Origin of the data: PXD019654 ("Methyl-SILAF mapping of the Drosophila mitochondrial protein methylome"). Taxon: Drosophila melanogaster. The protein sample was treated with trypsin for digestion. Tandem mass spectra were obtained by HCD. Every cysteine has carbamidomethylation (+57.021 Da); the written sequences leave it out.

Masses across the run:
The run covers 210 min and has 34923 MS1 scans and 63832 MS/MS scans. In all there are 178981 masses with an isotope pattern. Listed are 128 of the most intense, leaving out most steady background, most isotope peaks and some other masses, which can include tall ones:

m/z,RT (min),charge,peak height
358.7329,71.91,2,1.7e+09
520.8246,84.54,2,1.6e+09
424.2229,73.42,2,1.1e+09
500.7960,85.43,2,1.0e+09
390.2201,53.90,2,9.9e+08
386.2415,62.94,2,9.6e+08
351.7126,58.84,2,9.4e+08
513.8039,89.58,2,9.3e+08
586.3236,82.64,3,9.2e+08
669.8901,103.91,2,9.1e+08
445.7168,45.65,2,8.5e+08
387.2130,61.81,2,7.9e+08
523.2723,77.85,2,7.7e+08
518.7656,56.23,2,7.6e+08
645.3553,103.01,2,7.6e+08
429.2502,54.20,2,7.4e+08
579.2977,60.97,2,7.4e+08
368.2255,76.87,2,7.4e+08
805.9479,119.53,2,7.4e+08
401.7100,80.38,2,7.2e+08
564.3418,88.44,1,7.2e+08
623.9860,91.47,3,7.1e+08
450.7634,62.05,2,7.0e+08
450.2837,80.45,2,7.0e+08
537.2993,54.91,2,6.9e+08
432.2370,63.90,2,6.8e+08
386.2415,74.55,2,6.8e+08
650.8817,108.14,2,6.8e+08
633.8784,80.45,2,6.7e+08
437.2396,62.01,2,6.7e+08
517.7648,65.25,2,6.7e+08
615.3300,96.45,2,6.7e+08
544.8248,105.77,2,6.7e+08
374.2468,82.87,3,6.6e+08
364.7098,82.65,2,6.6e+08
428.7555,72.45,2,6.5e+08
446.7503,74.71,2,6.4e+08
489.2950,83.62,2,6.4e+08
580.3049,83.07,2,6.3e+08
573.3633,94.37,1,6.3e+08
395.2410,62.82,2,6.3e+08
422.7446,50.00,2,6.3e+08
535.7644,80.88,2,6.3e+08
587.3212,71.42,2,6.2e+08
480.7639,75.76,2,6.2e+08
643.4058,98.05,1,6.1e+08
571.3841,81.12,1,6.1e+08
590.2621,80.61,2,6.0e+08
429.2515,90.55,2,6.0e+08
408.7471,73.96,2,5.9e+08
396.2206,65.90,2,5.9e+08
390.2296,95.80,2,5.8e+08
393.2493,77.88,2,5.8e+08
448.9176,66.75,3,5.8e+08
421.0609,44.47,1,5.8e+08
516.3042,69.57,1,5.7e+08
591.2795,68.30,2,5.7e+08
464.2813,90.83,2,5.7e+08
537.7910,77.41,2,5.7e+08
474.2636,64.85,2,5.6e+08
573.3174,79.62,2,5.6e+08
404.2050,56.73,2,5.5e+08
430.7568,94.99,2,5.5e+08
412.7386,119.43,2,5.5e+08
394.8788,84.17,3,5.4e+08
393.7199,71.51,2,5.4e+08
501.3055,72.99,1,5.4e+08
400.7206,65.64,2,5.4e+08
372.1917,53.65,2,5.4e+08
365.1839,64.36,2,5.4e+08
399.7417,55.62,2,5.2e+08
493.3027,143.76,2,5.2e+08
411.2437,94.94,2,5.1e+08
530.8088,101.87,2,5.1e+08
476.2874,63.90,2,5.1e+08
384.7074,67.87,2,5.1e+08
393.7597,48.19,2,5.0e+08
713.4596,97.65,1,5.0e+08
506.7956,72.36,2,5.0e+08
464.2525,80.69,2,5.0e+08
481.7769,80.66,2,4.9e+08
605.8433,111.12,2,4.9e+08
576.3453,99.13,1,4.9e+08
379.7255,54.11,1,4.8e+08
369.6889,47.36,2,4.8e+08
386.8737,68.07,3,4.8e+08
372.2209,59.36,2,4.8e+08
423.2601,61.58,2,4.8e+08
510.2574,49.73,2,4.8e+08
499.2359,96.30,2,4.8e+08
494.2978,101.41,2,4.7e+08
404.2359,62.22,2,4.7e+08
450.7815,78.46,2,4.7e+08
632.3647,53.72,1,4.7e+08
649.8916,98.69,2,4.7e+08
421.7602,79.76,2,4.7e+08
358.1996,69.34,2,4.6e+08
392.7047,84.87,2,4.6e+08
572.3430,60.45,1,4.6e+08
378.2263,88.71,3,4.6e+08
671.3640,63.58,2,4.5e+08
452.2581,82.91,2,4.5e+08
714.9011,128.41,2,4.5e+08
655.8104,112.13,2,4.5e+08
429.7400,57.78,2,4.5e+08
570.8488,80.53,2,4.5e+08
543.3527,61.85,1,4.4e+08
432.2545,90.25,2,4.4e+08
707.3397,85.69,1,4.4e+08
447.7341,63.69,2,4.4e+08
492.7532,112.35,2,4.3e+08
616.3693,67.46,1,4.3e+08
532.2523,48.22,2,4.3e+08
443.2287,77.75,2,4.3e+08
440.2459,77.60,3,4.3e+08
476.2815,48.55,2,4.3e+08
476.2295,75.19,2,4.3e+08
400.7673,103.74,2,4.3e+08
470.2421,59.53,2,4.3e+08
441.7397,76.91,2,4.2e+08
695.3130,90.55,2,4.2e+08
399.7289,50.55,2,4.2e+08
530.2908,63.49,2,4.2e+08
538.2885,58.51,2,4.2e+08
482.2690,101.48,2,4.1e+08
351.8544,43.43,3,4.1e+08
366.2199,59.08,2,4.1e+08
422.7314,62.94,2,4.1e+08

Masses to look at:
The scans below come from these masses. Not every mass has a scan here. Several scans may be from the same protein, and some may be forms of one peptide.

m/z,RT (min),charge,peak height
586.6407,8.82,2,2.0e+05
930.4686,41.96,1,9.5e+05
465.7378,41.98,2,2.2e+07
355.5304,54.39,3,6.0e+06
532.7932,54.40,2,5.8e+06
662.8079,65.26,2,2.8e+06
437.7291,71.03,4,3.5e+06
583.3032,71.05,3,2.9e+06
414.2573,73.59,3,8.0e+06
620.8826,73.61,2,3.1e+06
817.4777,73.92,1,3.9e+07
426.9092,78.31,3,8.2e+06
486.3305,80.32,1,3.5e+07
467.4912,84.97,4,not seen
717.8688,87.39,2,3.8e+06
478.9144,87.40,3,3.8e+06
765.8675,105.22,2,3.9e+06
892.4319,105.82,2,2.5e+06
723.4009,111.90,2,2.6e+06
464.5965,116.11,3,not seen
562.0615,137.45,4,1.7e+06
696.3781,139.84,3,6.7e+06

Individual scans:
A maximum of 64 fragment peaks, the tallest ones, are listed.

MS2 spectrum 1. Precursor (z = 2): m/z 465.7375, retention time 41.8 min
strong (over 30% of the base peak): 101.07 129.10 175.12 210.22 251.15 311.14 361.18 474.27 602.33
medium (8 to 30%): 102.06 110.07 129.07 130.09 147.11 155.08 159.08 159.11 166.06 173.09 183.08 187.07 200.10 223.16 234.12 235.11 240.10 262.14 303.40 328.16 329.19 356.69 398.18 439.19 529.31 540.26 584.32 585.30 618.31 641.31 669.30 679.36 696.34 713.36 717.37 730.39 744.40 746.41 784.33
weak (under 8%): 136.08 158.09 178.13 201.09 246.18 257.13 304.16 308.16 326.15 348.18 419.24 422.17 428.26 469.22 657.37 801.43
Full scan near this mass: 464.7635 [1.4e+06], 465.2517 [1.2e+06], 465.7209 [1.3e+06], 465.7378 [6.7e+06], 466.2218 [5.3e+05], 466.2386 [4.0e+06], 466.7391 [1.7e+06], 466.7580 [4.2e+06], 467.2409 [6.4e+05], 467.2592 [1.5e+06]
Fragment assignments: {"y1+": 175.12, "y2+": 304.16, "y3+": 361.18, "y4+": 474.27, "y5+": 602.33, "y6+": 730.39, "y7+": 801.43, "b2+": 201.09, "y1-NH3+": 158.09, "y5-H2O+": 584.32, "y5-NH3+": 585.30, "y6-NH3+": 713.36, "y6-H2O++": 356.69, "b2-H2O+": 183.08, "b3-H2O+": 311.14, "b4-H2O+": 439.19, "a1+": 102.06, "a2+": 173.09, "internal GE-CO": 159.08, "internal GE": 187.07, "internal AQ": 200.10, "internal QQ": 257.13, "internal AQQ": 328.16, "immonium Q": 101.07}
Candidates:
#1 EAQQLGER (99%)
From: Isoform A of Arginine kinase 1 (Argk1, P48610-2)

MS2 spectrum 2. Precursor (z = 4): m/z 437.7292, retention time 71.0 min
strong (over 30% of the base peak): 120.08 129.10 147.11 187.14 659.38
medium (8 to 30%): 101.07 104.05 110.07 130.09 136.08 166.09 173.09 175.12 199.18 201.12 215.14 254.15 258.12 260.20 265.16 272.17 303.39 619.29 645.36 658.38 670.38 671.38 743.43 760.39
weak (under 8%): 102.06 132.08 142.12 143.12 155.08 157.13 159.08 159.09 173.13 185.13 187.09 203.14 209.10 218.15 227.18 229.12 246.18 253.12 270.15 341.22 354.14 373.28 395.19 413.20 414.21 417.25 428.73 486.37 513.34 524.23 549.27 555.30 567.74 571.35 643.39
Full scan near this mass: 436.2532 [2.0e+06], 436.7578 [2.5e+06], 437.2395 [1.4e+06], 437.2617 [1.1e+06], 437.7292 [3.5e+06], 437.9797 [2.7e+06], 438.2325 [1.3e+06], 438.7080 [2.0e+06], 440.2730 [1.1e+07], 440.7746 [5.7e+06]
Fragment assignments: {"y1+": 147.11, "y2+": 260.20, "y3+": 373.28, "y3++": 187.14, "y4+": 486.37, "b3+": 354.14, "b8++": 524.23, "b9++": 567.74, "y1-H2O+": 129.10, "y1-NH3+": 130.09, "immonium Q": 101.07, "immonium E": 102.06, "immonium H": 110.07, "immonium W": 159.09}
Candidates:
#1 SEHWNQHQSQLIIK (99%)
From: GH04973p (Dmel\CG10194, Q9VIV6)

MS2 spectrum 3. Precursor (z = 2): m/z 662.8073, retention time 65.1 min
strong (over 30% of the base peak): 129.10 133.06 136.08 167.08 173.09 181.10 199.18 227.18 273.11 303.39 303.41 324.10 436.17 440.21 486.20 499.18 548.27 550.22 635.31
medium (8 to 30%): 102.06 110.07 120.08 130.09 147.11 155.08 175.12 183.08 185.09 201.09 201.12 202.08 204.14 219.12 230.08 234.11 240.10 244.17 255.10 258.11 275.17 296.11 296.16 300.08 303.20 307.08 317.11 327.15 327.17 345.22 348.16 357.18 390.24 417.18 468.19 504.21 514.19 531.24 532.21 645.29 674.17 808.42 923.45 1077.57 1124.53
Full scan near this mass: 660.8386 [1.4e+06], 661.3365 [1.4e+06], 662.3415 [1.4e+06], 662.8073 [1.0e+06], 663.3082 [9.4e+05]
Fragment assignments: {"y1+": 133.06, "y2+": 234.11, "y5+": 548.27, "y7+": 808.42, "y8+": 923.45, "y10+": 1124.53, "b2+": 201.09, "y5-NH3+": 531.24, "b2-H2O+": 183.08, "b5-H2O+": 499.18, "a1+": 102.06, "a2+": 173.09, "immonium F": 120.08}
Candidates:
#1 EASNDFIKGETN (99%)
From: Isoform A of Arginine kinase 1 (Argk1, P48610-2)

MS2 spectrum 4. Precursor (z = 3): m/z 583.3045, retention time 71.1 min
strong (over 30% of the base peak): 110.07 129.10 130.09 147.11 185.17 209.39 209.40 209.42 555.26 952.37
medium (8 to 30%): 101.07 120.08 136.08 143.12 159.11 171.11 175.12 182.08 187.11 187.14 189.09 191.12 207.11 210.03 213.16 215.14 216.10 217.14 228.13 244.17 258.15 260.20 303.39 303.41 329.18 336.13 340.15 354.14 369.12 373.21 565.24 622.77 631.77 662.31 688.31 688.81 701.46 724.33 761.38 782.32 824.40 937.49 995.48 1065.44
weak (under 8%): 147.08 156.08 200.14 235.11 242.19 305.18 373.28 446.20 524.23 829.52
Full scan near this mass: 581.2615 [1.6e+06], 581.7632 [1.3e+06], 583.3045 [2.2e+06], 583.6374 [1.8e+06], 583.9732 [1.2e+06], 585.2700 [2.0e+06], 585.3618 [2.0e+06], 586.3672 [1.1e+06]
Same neutral mass as scan 2, at another charge and at about the same time. The peaks in common include that scan's b3+, b8++, y1+, y2+, y3+ and y3++.
Fragment assignments: {"y1+": 147.11, "y2+": 260.20, "y3+": 373.28, "y3++": 187.14, "y6+": 701.46, "y7+": 829.52, "b3+": 354.14, "b6+": 782.32, "b8++": 524.23, "b10++": 631.77, "b11++": 688.31, "y1-H2O+": 129.10, "y1-NH3+": 130.09, "y2-H2O+": 242.19, "b3-H2O+": 336.13, "b10-H2O++": 622.77, "a2+": 189.09, "internal SQL": 329.18, "immonium Q": 101.07, "immonium H": 110.07, "b11++ 13C": 688.81}
Candidates:
#1 SEHWNQHQSQLIIK (99%)
From: GH04973p (Dmel\CG10194, Q9VIV6)

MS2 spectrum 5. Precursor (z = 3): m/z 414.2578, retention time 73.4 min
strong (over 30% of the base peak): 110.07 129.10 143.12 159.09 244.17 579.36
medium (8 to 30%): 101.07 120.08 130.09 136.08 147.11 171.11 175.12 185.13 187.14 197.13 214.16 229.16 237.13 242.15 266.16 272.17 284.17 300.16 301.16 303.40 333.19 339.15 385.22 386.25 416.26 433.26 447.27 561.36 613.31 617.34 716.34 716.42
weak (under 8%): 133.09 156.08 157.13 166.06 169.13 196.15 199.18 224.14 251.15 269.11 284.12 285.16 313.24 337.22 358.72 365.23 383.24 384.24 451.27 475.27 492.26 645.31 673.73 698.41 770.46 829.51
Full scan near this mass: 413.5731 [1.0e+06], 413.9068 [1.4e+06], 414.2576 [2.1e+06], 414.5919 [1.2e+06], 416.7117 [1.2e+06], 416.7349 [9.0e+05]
Fragment assignments: {"y1+": 147.11, "y2+": 284.17, "y3+": 383.24, "y5+": 579.36, "y6+": 716.42, "y6++": 358.72, "y7+": 829.51, "b2+": 171.11, "y1-H2O+": 129.10, "y1-NH3+": 130.09, "y2-H2O+": 266.16, "y3-H2O+": 365.23, "a2+": 143.12, "internal HPVV": 433.26, "internal IHPV": 447.27, "immonium Q": 101.07, "immonium H": 110.07}
Candidates:
#1 GIQLIHPVVHK (99%)
From: GH04973p (Dmel\CG10194, Q9VIV6)

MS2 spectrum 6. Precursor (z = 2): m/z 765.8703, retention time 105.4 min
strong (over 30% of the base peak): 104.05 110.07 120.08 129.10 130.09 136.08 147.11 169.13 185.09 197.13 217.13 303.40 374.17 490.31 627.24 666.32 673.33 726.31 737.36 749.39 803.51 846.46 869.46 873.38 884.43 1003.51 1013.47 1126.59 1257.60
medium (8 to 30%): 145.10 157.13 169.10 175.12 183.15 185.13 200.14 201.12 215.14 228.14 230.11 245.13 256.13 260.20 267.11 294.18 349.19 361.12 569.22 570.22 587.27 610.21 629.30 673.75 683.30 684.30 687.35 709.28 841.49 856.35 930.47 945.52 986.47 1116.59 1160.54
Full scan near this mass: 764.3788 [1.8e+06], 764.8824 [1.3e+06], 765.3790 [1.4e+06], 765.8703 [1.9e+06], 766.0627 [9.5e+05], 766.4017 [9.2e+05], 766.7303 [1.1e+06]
Fragment assignments: {"y1+": 175.12, "y3+": 349.19, "y6+": 666.32, "y7+": 737.36, "y8+": 884.43, "y9+": 1013.47, "y10+": 1160.54, "y11+": 1257.60, "y11++": 629.30, "b2-H2O+": 185.09, "b3-H2O+": 256.13, "internal PFE": 374.17, "immonium F": 120.08, "immonium Y": 136.08}
Candidates:
#1 TTAPFEFAGPYSSR (99%)
From: Cuticle protein 16.5 (Dmel\CG13047, Q9VV18)

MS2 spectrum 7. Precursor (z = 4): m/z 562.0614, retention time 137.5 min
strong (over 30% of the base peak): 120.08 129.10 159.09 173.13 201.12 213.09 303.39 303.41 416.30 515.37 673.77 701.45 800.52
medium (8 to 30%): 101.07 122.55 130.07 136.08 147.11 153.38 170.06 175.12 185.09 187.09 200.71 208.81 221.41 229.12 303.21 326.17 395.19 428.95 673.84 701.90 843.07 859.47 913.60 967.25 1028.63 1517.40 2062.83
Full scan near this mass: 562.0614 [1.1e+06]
Fragment assignments: {"y1+": 175.12, "y2+": 303.21, "y3+": 416.30, "y4+": 515.37, "y5+": 701.45, "y6+": 800.52, "y7+": 913.60, "y8+": 1028.63, "y11++": 701.90, "y14++": 859.47, "b2+": 201.12, "b4-H2O+": 395.19, "a2+": 173.13, "internal SP": 185.09, "internal PD": 213.09, "internal DL": 229.12, "internal PDL": 326.17, "immonium W": 159.09}
Candidates:
#1 LSPDLSLDDMKDIVWVIKR selected as M+2 (99%)
From: Dihydroorotate dehydrogenase (quinone), mitochondrial (Dhod, P32748)

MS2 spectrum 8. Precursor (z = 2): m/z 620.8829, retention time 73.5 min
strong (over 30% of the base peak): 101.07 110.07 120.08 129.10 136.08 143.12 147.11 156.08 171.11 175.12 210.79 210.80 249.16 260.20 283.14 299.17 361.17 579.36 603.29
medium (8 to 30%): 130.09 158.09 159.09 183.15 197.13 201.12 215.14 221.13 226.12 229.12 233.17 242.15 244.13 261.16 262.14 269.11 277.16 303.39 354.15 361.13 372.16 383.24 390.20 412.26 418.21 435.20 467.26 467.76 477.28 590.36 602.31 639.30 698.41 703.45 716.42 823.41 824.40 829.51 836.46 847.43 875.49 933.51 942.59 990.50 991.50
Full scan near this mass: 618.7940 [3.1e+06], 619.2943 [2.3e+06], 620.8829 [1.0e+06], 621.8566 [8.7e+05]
Same neutral mass as scan 5, in a different charge state and at about the same time. Recurring here: that scan's b2+, y1+, y3+, y5+, y6+ and y7+.
Fragment assignments: {"y1+": 147.11, "y3+": 383.24, "y5+": 579.36, "y6+": 716.42, "y7+": 829.51, "y8+": 942.59, "b2+": 171.11, "b3+": 299.17, "b4+": 412.26, "y1-H2O+": 129.10, "y1-NH3+": 130.09, "a2+": 143.12, "immonium Q": 101.07, "immonium H": 110.07}
Candidates:
#1 GIQLIHPVVHK (99%)
From: GH04973p (Dmel\CG10194, Q9VIV6)

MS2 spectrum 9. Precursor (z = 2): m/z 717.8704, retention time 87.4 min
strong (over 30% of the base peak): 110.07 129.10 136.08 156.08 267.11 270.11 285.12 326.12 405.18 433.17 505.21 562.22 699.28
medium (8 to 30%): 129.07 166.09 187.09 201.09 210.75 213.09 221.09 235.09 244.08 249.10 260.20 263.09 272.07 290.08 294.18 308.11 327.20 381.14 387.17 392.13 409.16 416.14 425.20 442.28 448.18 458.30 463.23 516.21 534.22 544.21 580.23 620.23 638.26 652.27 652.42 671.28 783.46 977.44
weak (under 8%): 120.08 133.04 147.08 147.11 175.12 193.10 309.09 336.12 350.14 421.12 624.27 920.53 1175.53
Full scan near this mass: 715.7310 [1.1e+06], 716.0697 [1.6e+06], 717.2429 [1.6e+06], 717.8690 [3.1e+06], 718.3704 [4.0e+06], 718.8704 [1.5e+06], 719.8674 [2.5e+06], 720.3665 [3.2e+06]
Fragment assignments: {"y2+": 260.20, "y4+": 458.30, "y7+": 783.46, "y8+": 920.53, "b4+": 416.14, "b6+": 652.27, "b9+": 977.44, "b11+": 1175.53, "a6+": 624.27, "immonium H": 110.07}
Candidates:
#1 DDGQVHPLDPTKL (90%)
From: GH04973p (Dmel\CG10194, Q9VIV6)

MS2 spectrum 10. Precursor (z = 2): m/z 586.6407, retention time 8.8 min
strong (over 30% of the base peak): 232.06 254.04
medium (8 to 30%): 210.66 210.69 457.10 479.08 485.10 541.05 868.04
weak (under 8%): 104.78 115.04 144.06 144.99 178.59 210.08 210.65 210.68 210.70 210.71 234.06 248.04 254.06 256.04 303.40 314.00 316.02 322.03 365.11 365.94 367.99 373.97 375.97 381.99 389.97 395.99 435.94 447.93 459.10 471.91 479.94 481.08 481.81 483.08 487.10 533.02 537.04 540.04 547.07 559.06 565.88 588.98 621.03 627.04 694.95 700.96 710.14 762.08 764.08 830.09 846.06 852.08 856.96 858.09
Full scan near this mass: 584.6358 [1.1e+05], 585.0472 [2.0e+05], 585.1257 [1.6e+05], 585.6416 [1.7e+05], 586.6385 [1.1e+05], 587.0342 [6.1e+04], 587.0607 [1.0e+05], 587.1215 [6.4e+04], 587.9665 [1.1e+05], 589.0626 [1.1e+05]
Fragment assignments: nothing assigned
Candidates: unknown

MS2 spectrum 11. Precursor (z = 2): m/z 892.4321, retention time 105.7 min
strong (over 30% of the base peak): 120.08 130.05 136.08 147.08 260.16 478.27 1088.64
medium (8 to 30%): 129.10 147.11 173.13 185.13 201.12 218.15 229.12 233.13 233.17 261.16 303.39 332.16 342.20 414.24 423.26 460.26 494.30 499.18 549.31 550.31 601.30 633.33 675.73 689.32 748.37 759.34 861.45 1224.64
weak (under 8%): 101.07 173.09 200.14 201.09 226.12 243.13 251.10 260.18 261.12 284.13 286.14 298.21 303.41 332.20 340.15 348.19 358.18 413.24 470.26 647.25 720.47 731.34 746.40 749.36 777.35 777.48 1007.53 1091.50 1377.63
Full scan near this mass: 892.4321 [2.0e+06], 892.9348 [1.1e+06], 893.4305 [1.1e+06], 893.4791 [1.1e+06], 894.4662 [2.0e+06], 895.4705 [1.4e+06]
Fragment assignments: {"y1+": 147.08, "y2+": 260.16, "y4+": 478.27, "b2+": 201.09, "b7+": 777.35, "b10+": 1091.50, "b13+": 1377.63, "b13++": 689.32, "y1-NH3+": 130.05, "y2-NH3+": 243.13, "y4-H2O+": 460.26, "b5-H2O+": 499.18, "b7-H2O+": 759.34, "a2+": 173.09, "internal FI-CO": 233.17, "internal FI": 261.16, "internal AFI": 332.20, "immonium Q": 101.07, "immonium F": 120.08}
Candidates:
#1 EASNDFIKGETNAFIQ (90%)
From: Isoform A of Arginine kinase 1 (Argk1, P48610-2)

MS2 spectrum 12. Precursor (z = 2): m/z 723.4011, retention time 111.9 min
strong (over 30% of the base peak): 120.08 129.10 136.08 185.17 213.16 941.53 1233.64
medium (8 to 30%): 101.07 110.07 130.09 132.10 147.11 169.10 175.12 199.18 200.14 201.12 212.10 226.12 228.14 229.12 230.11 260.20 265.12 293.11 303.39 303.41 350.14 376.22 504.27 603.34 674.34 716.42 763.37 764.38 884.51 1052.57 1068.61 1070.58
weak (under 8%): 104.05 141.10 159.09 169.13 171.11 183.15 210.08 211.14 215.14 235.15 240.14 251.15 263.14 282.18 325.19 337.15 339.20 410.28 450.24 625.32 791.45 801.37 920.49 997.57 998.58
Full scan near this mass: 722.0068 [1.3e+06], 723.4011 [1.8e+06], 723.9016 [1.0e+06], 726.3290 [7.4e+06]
Fragment assignments: {"y1+": 147.11, "y2+": 260.20, "y4+": 504.27, "y5+": 603.34, "y6+": 716.42, "y8+": 884.51, "y9+": 941.53, "y10+": 1070.58, "y11+": 1233.64, "b2+": 213.16, "b3+": 376.22, "y1-H2O+": 129.10, "y1-NH3+": 130.09, "y10-H2O+": 1052.57, "a2+": 185.17, "internal PA-CO": 141.10, "internal PA": 169.10, "internal VE-CO": 201.12, "internal GPA": 226.12, "internal VE": 229.12, "internal VY-CO": 235.15, "internal VY": 263.14, "internal YE-CO": 265.12, "internal PAL": 282.18, "internal YE": 293.11, "internal GPAL": 339.20, "internal YEG": 350.14, "internal PALVED": 625.32, "immonium Y": 136.08}
Candidates:
#1 LVYEGPALVEDIK (99%)
From: Dihydroorotate dehydrogenase (quinone), mitochondrial (Dhod, P32748)

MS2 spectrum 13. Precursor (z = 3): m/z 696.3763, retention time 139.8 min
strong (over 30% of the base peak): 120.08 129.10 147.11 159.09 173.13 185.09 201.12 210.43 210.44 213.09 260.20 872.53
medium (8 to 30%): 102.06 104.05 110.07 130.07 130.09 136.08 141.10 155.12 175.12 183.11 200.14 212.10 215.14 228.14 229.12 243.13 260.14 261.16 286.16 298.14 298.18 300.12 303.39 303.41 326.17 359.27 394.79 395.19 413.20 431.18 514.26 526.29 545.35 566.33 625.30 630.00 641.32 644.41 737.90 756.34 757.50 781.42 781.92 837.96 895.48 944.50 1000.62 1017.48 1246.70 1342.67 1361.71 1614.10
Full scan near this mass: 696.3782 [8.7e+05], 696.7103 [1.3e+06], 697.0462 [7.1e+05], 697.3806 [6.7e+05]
Fragment assignments: {"y1+": 147.11, "y2+": 260.20, "y3+": 359.27, "y4+": 545.35, "y5+": 644.41, "y6+": 757.50, "y7+": 872.53, "y8+": 1000.62, "y9++": 566.33, "y10+": 1246.70, "y11+": 1361.71, "y12++": 737.90, "y13++": 781.42, "y14++": 837.96, "y15++": 895.48, "b2+": 201.12, "b3+": 298.18, "b4+": 413.20, "b5+": 526.29, "y1-H2O+": 129.10, "y1-NH3+": 130.09, "b2-H2O+": 183.11, "b4-H2O+": 395.19, "a2+": 173.13, "internal SP": 185.09, "internal PD": 213.09, "internal DL": 229.12, "internal MK": 260.14, "internal VW": 286.16, "internal SPD": 300.12, "internal PDL": 326.17, "internal SLDD": 431.18, "internal DIVW": 514.26, "internal PDLSLD": 641.32, "immonium M": 104.05, "immonium W": 159.09}
Candidates:
#1 LSPDLSLDDMKDIVWVIK (99%)
From: Dihydroorotate dehydrogenase (quinone), mitochondrial (Dhod, P32748)

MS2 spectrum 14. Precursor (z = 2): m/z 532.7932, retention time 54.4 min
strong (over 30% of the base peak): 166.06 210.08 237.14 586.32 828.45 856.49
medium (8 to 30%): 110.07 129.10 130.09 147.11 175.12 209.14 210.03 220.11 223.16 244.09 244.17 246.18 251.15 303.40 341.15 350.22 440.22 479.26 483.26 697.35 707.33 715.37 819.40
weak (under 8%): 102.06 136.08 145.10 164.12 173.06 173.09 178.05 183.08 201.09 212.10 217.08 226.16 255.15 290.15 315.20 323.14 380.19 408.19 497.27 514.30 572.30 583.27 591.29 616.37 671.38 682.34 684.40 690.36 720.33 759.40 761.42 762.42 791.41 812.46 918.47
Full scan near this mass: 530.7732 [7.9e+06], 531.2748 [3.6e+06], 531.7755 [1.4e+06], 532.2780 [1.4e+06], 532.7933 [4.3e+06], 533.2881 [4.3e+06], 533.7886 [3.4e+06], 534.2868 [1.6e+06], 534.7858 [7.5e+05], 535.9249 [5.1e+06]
Fragment assignments: {"y1+": 147.11, "y2+": 246.18, "y5+": 586.32, "y6+": 715.37, "y7+": 828.45, "y8++": 483.26, "b2+": 237.14, "b3+": 350.22, "b4+": 479.26, "b6+": 690.36, "b7+": 819.40, "b8+": 918.47, "y1-H2O+": 129.10, "y1-NH3+": 130.09, "y6-H2O+": 697.35, "a2+": 209.14, "a7+": 791.41, "internal PN": 212.10, "internal HI-CO": 223.16, "internal NE": 244.09, "internal HI": 251.15, "internal EPN-H2O": 323.14, "internal EPN": 341.15, "internal HIE": 380.19, "internal PNEV": 440.22, "immonium E": 102.06, "immonium H": 110.07}
Candidates:
#1 VHIEPNEVK (99%)
From: GH04973p (Dmel\CG10194, Q9VIV6)

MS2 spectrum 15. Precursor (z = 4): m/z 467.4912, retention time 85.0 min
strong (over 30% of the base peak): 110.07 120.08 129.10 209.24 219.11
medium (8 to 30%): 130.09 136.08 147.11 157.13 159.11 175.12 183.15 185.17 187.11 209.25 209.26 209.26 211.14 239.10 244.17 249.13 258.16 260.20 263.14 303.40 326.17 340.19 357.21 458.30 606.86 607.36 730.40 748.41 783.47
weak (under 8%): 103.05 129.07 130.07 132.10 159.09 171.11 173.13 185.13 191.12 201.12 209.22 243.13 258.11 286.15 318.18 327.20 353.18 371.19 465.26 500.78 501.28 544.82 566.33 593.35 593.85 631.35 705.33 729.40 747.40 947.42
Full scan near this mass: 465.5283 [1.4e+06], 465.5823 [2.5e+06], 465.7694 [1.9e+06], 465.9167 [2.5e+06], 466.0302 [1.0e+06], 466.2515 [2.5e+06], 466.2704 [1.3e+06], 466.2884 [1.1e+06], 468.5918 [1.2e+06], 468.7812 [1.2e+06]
Relative to scan 9, the neutral mass is about 432.21 Da heavier. Recurring here: that scan's y2+, y4+ and y7+.
Fragment assignments: {"y1+": 132.10, "y2+": 260.20, "y4+": 458.30, "y7+": 783.47, "b8+": 947.42, "b12++": 705.33, "a2+": 249.13, "internal PLD": 326.17, "internal PTK": 327.20, "immonium H": 110.07, "immonium F": 120.08}
Candidates:
#1 FERDDGQVHPLDPTKL (90%)
From: GH04973p (Dmel\CG10194, Q9VIV6)

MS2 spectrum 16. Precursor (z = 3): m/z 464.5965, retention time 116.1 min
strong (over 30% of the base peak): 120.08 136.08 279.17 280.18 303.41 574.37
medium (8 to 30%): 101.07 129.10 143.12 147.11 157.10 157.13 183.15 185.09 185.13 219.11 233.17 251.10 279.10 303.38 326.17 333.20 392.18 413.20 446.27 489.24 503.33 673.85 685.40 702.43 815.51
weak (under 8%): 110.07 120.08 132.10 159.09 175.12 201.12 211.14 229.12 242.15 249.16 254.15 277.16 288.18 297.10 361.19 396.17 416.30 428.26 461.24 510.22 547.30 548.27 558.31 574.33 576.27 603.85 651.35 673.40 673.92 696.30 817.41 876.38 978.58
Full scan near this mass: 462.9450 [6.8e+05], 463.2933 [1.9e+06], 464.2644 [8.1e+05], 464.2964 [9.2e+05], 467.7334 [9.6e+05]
Fragment assignments: {"y1+": 147.11, "y3+": 416.30, "y4+": 503.33, "y5+": 574.37, "y6+": 702.43, "y7+": 815.51, "y8+": 978.58, "y9++": 547.30, "y10++": 603.85, "b2+": 185.09, "b4+": 413.20, "b5+": 576.27, "b7+": 817.41, "y1-H2O+": 129.10, "y5-NH3++": 279.17, "y6-NH3+": 685.40, "a2+": 157.10, "a5+": 548.27, "internal PLD": 326.17, "internal LDY": 392.18, "internal ASLR": 428.26, "internal PLDY": 489.24, "immonium Q": 101.07, "immonium Y": 136.08}
Candidates:
#1 SPLDYLQASLRK selected as M+1 (99%)
From: GH04973p (Dmel\CG10194, Q9VIV6)

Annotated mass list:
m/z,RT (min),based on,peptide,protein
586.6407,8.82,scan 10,unknown,-
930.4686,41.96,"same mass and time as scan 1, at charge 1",EAQQLGER,Argk1
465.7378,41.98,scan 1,EAQQLGER,Argk1
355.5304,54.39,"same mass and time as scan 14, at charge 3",VHIEPNEVK,GH04973p (Q9VIV6)
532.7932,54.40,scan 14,VHIEPNEVK,GH04973p (Q9VIV6)
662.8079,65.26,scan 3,EASNDFIKGETN,Argk1
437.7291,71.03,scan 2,SEHWNQHQSQLIIK,GH04973p (Q9VIV6)
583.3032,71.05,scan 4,SEHWNQHQSQLIIK,GH04973p (Q9VIV6)
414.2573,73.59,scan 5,GIQLIHPVVHK,GH04973p (Q9VIV6)
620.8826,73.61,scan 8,GIQLIHPVVHK,GH04973p (Q9VIV6)
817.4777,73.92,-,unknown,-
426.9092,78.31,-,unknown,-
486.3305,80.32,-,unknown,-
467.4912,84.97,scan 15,FERDDGQVHPLDPTKL,GH04973p (Q9VIV6)
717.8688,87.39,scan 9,DDGQVHPLDPTKL,GH04973p (Q9VIV6)
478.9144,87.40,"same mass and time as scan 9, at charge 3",DDGQVHPLDPTKL,GH04973p (Q9VIV6)
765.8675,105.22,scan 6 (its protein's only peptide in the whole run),TTAPFEFAGPYSSR,Cuticle protein 16.5 (Q9VV18) (rests on one peptide)
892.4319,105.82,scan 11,EASNDFIKGETNAFIQ,Argk1
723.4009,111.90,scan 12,LVYEGPALVEDIK,Dhod
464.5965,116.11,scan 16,SPLDYLQASLRK selected as M+1,GH04973p (Q9VIV6)
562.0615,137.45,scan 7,LSPDLSLDDMKDIVWVIKR selected as M+2,Dhod
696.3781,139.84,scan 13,LSPDLSLDDMKDIVWVIK,Dhod

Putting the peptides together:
- Scans 1, 3 and 11: 3 peptides of Isoform A of Arginine kinase 1 (Argk1, P48610-2). These scans cover residues 176-191 and 195-202 of its 562 residues.
- Scans 2, 4, 5, 8, 9, 14, 15 and 16: 6 peptides of GH04973p (Dmel\CG10194, Q9VIV6). These scans cover residues 206-214, 220-231, 266-276 and 322-351 of its 351 residues.
- Scans 7, 12 and 13: 3 peptides of Dihydroorotate dehydrogenase (quinone), mitochondrial (Dhod, P32748). These scans cover residues 259-277 and 364-376 of its 405 residues.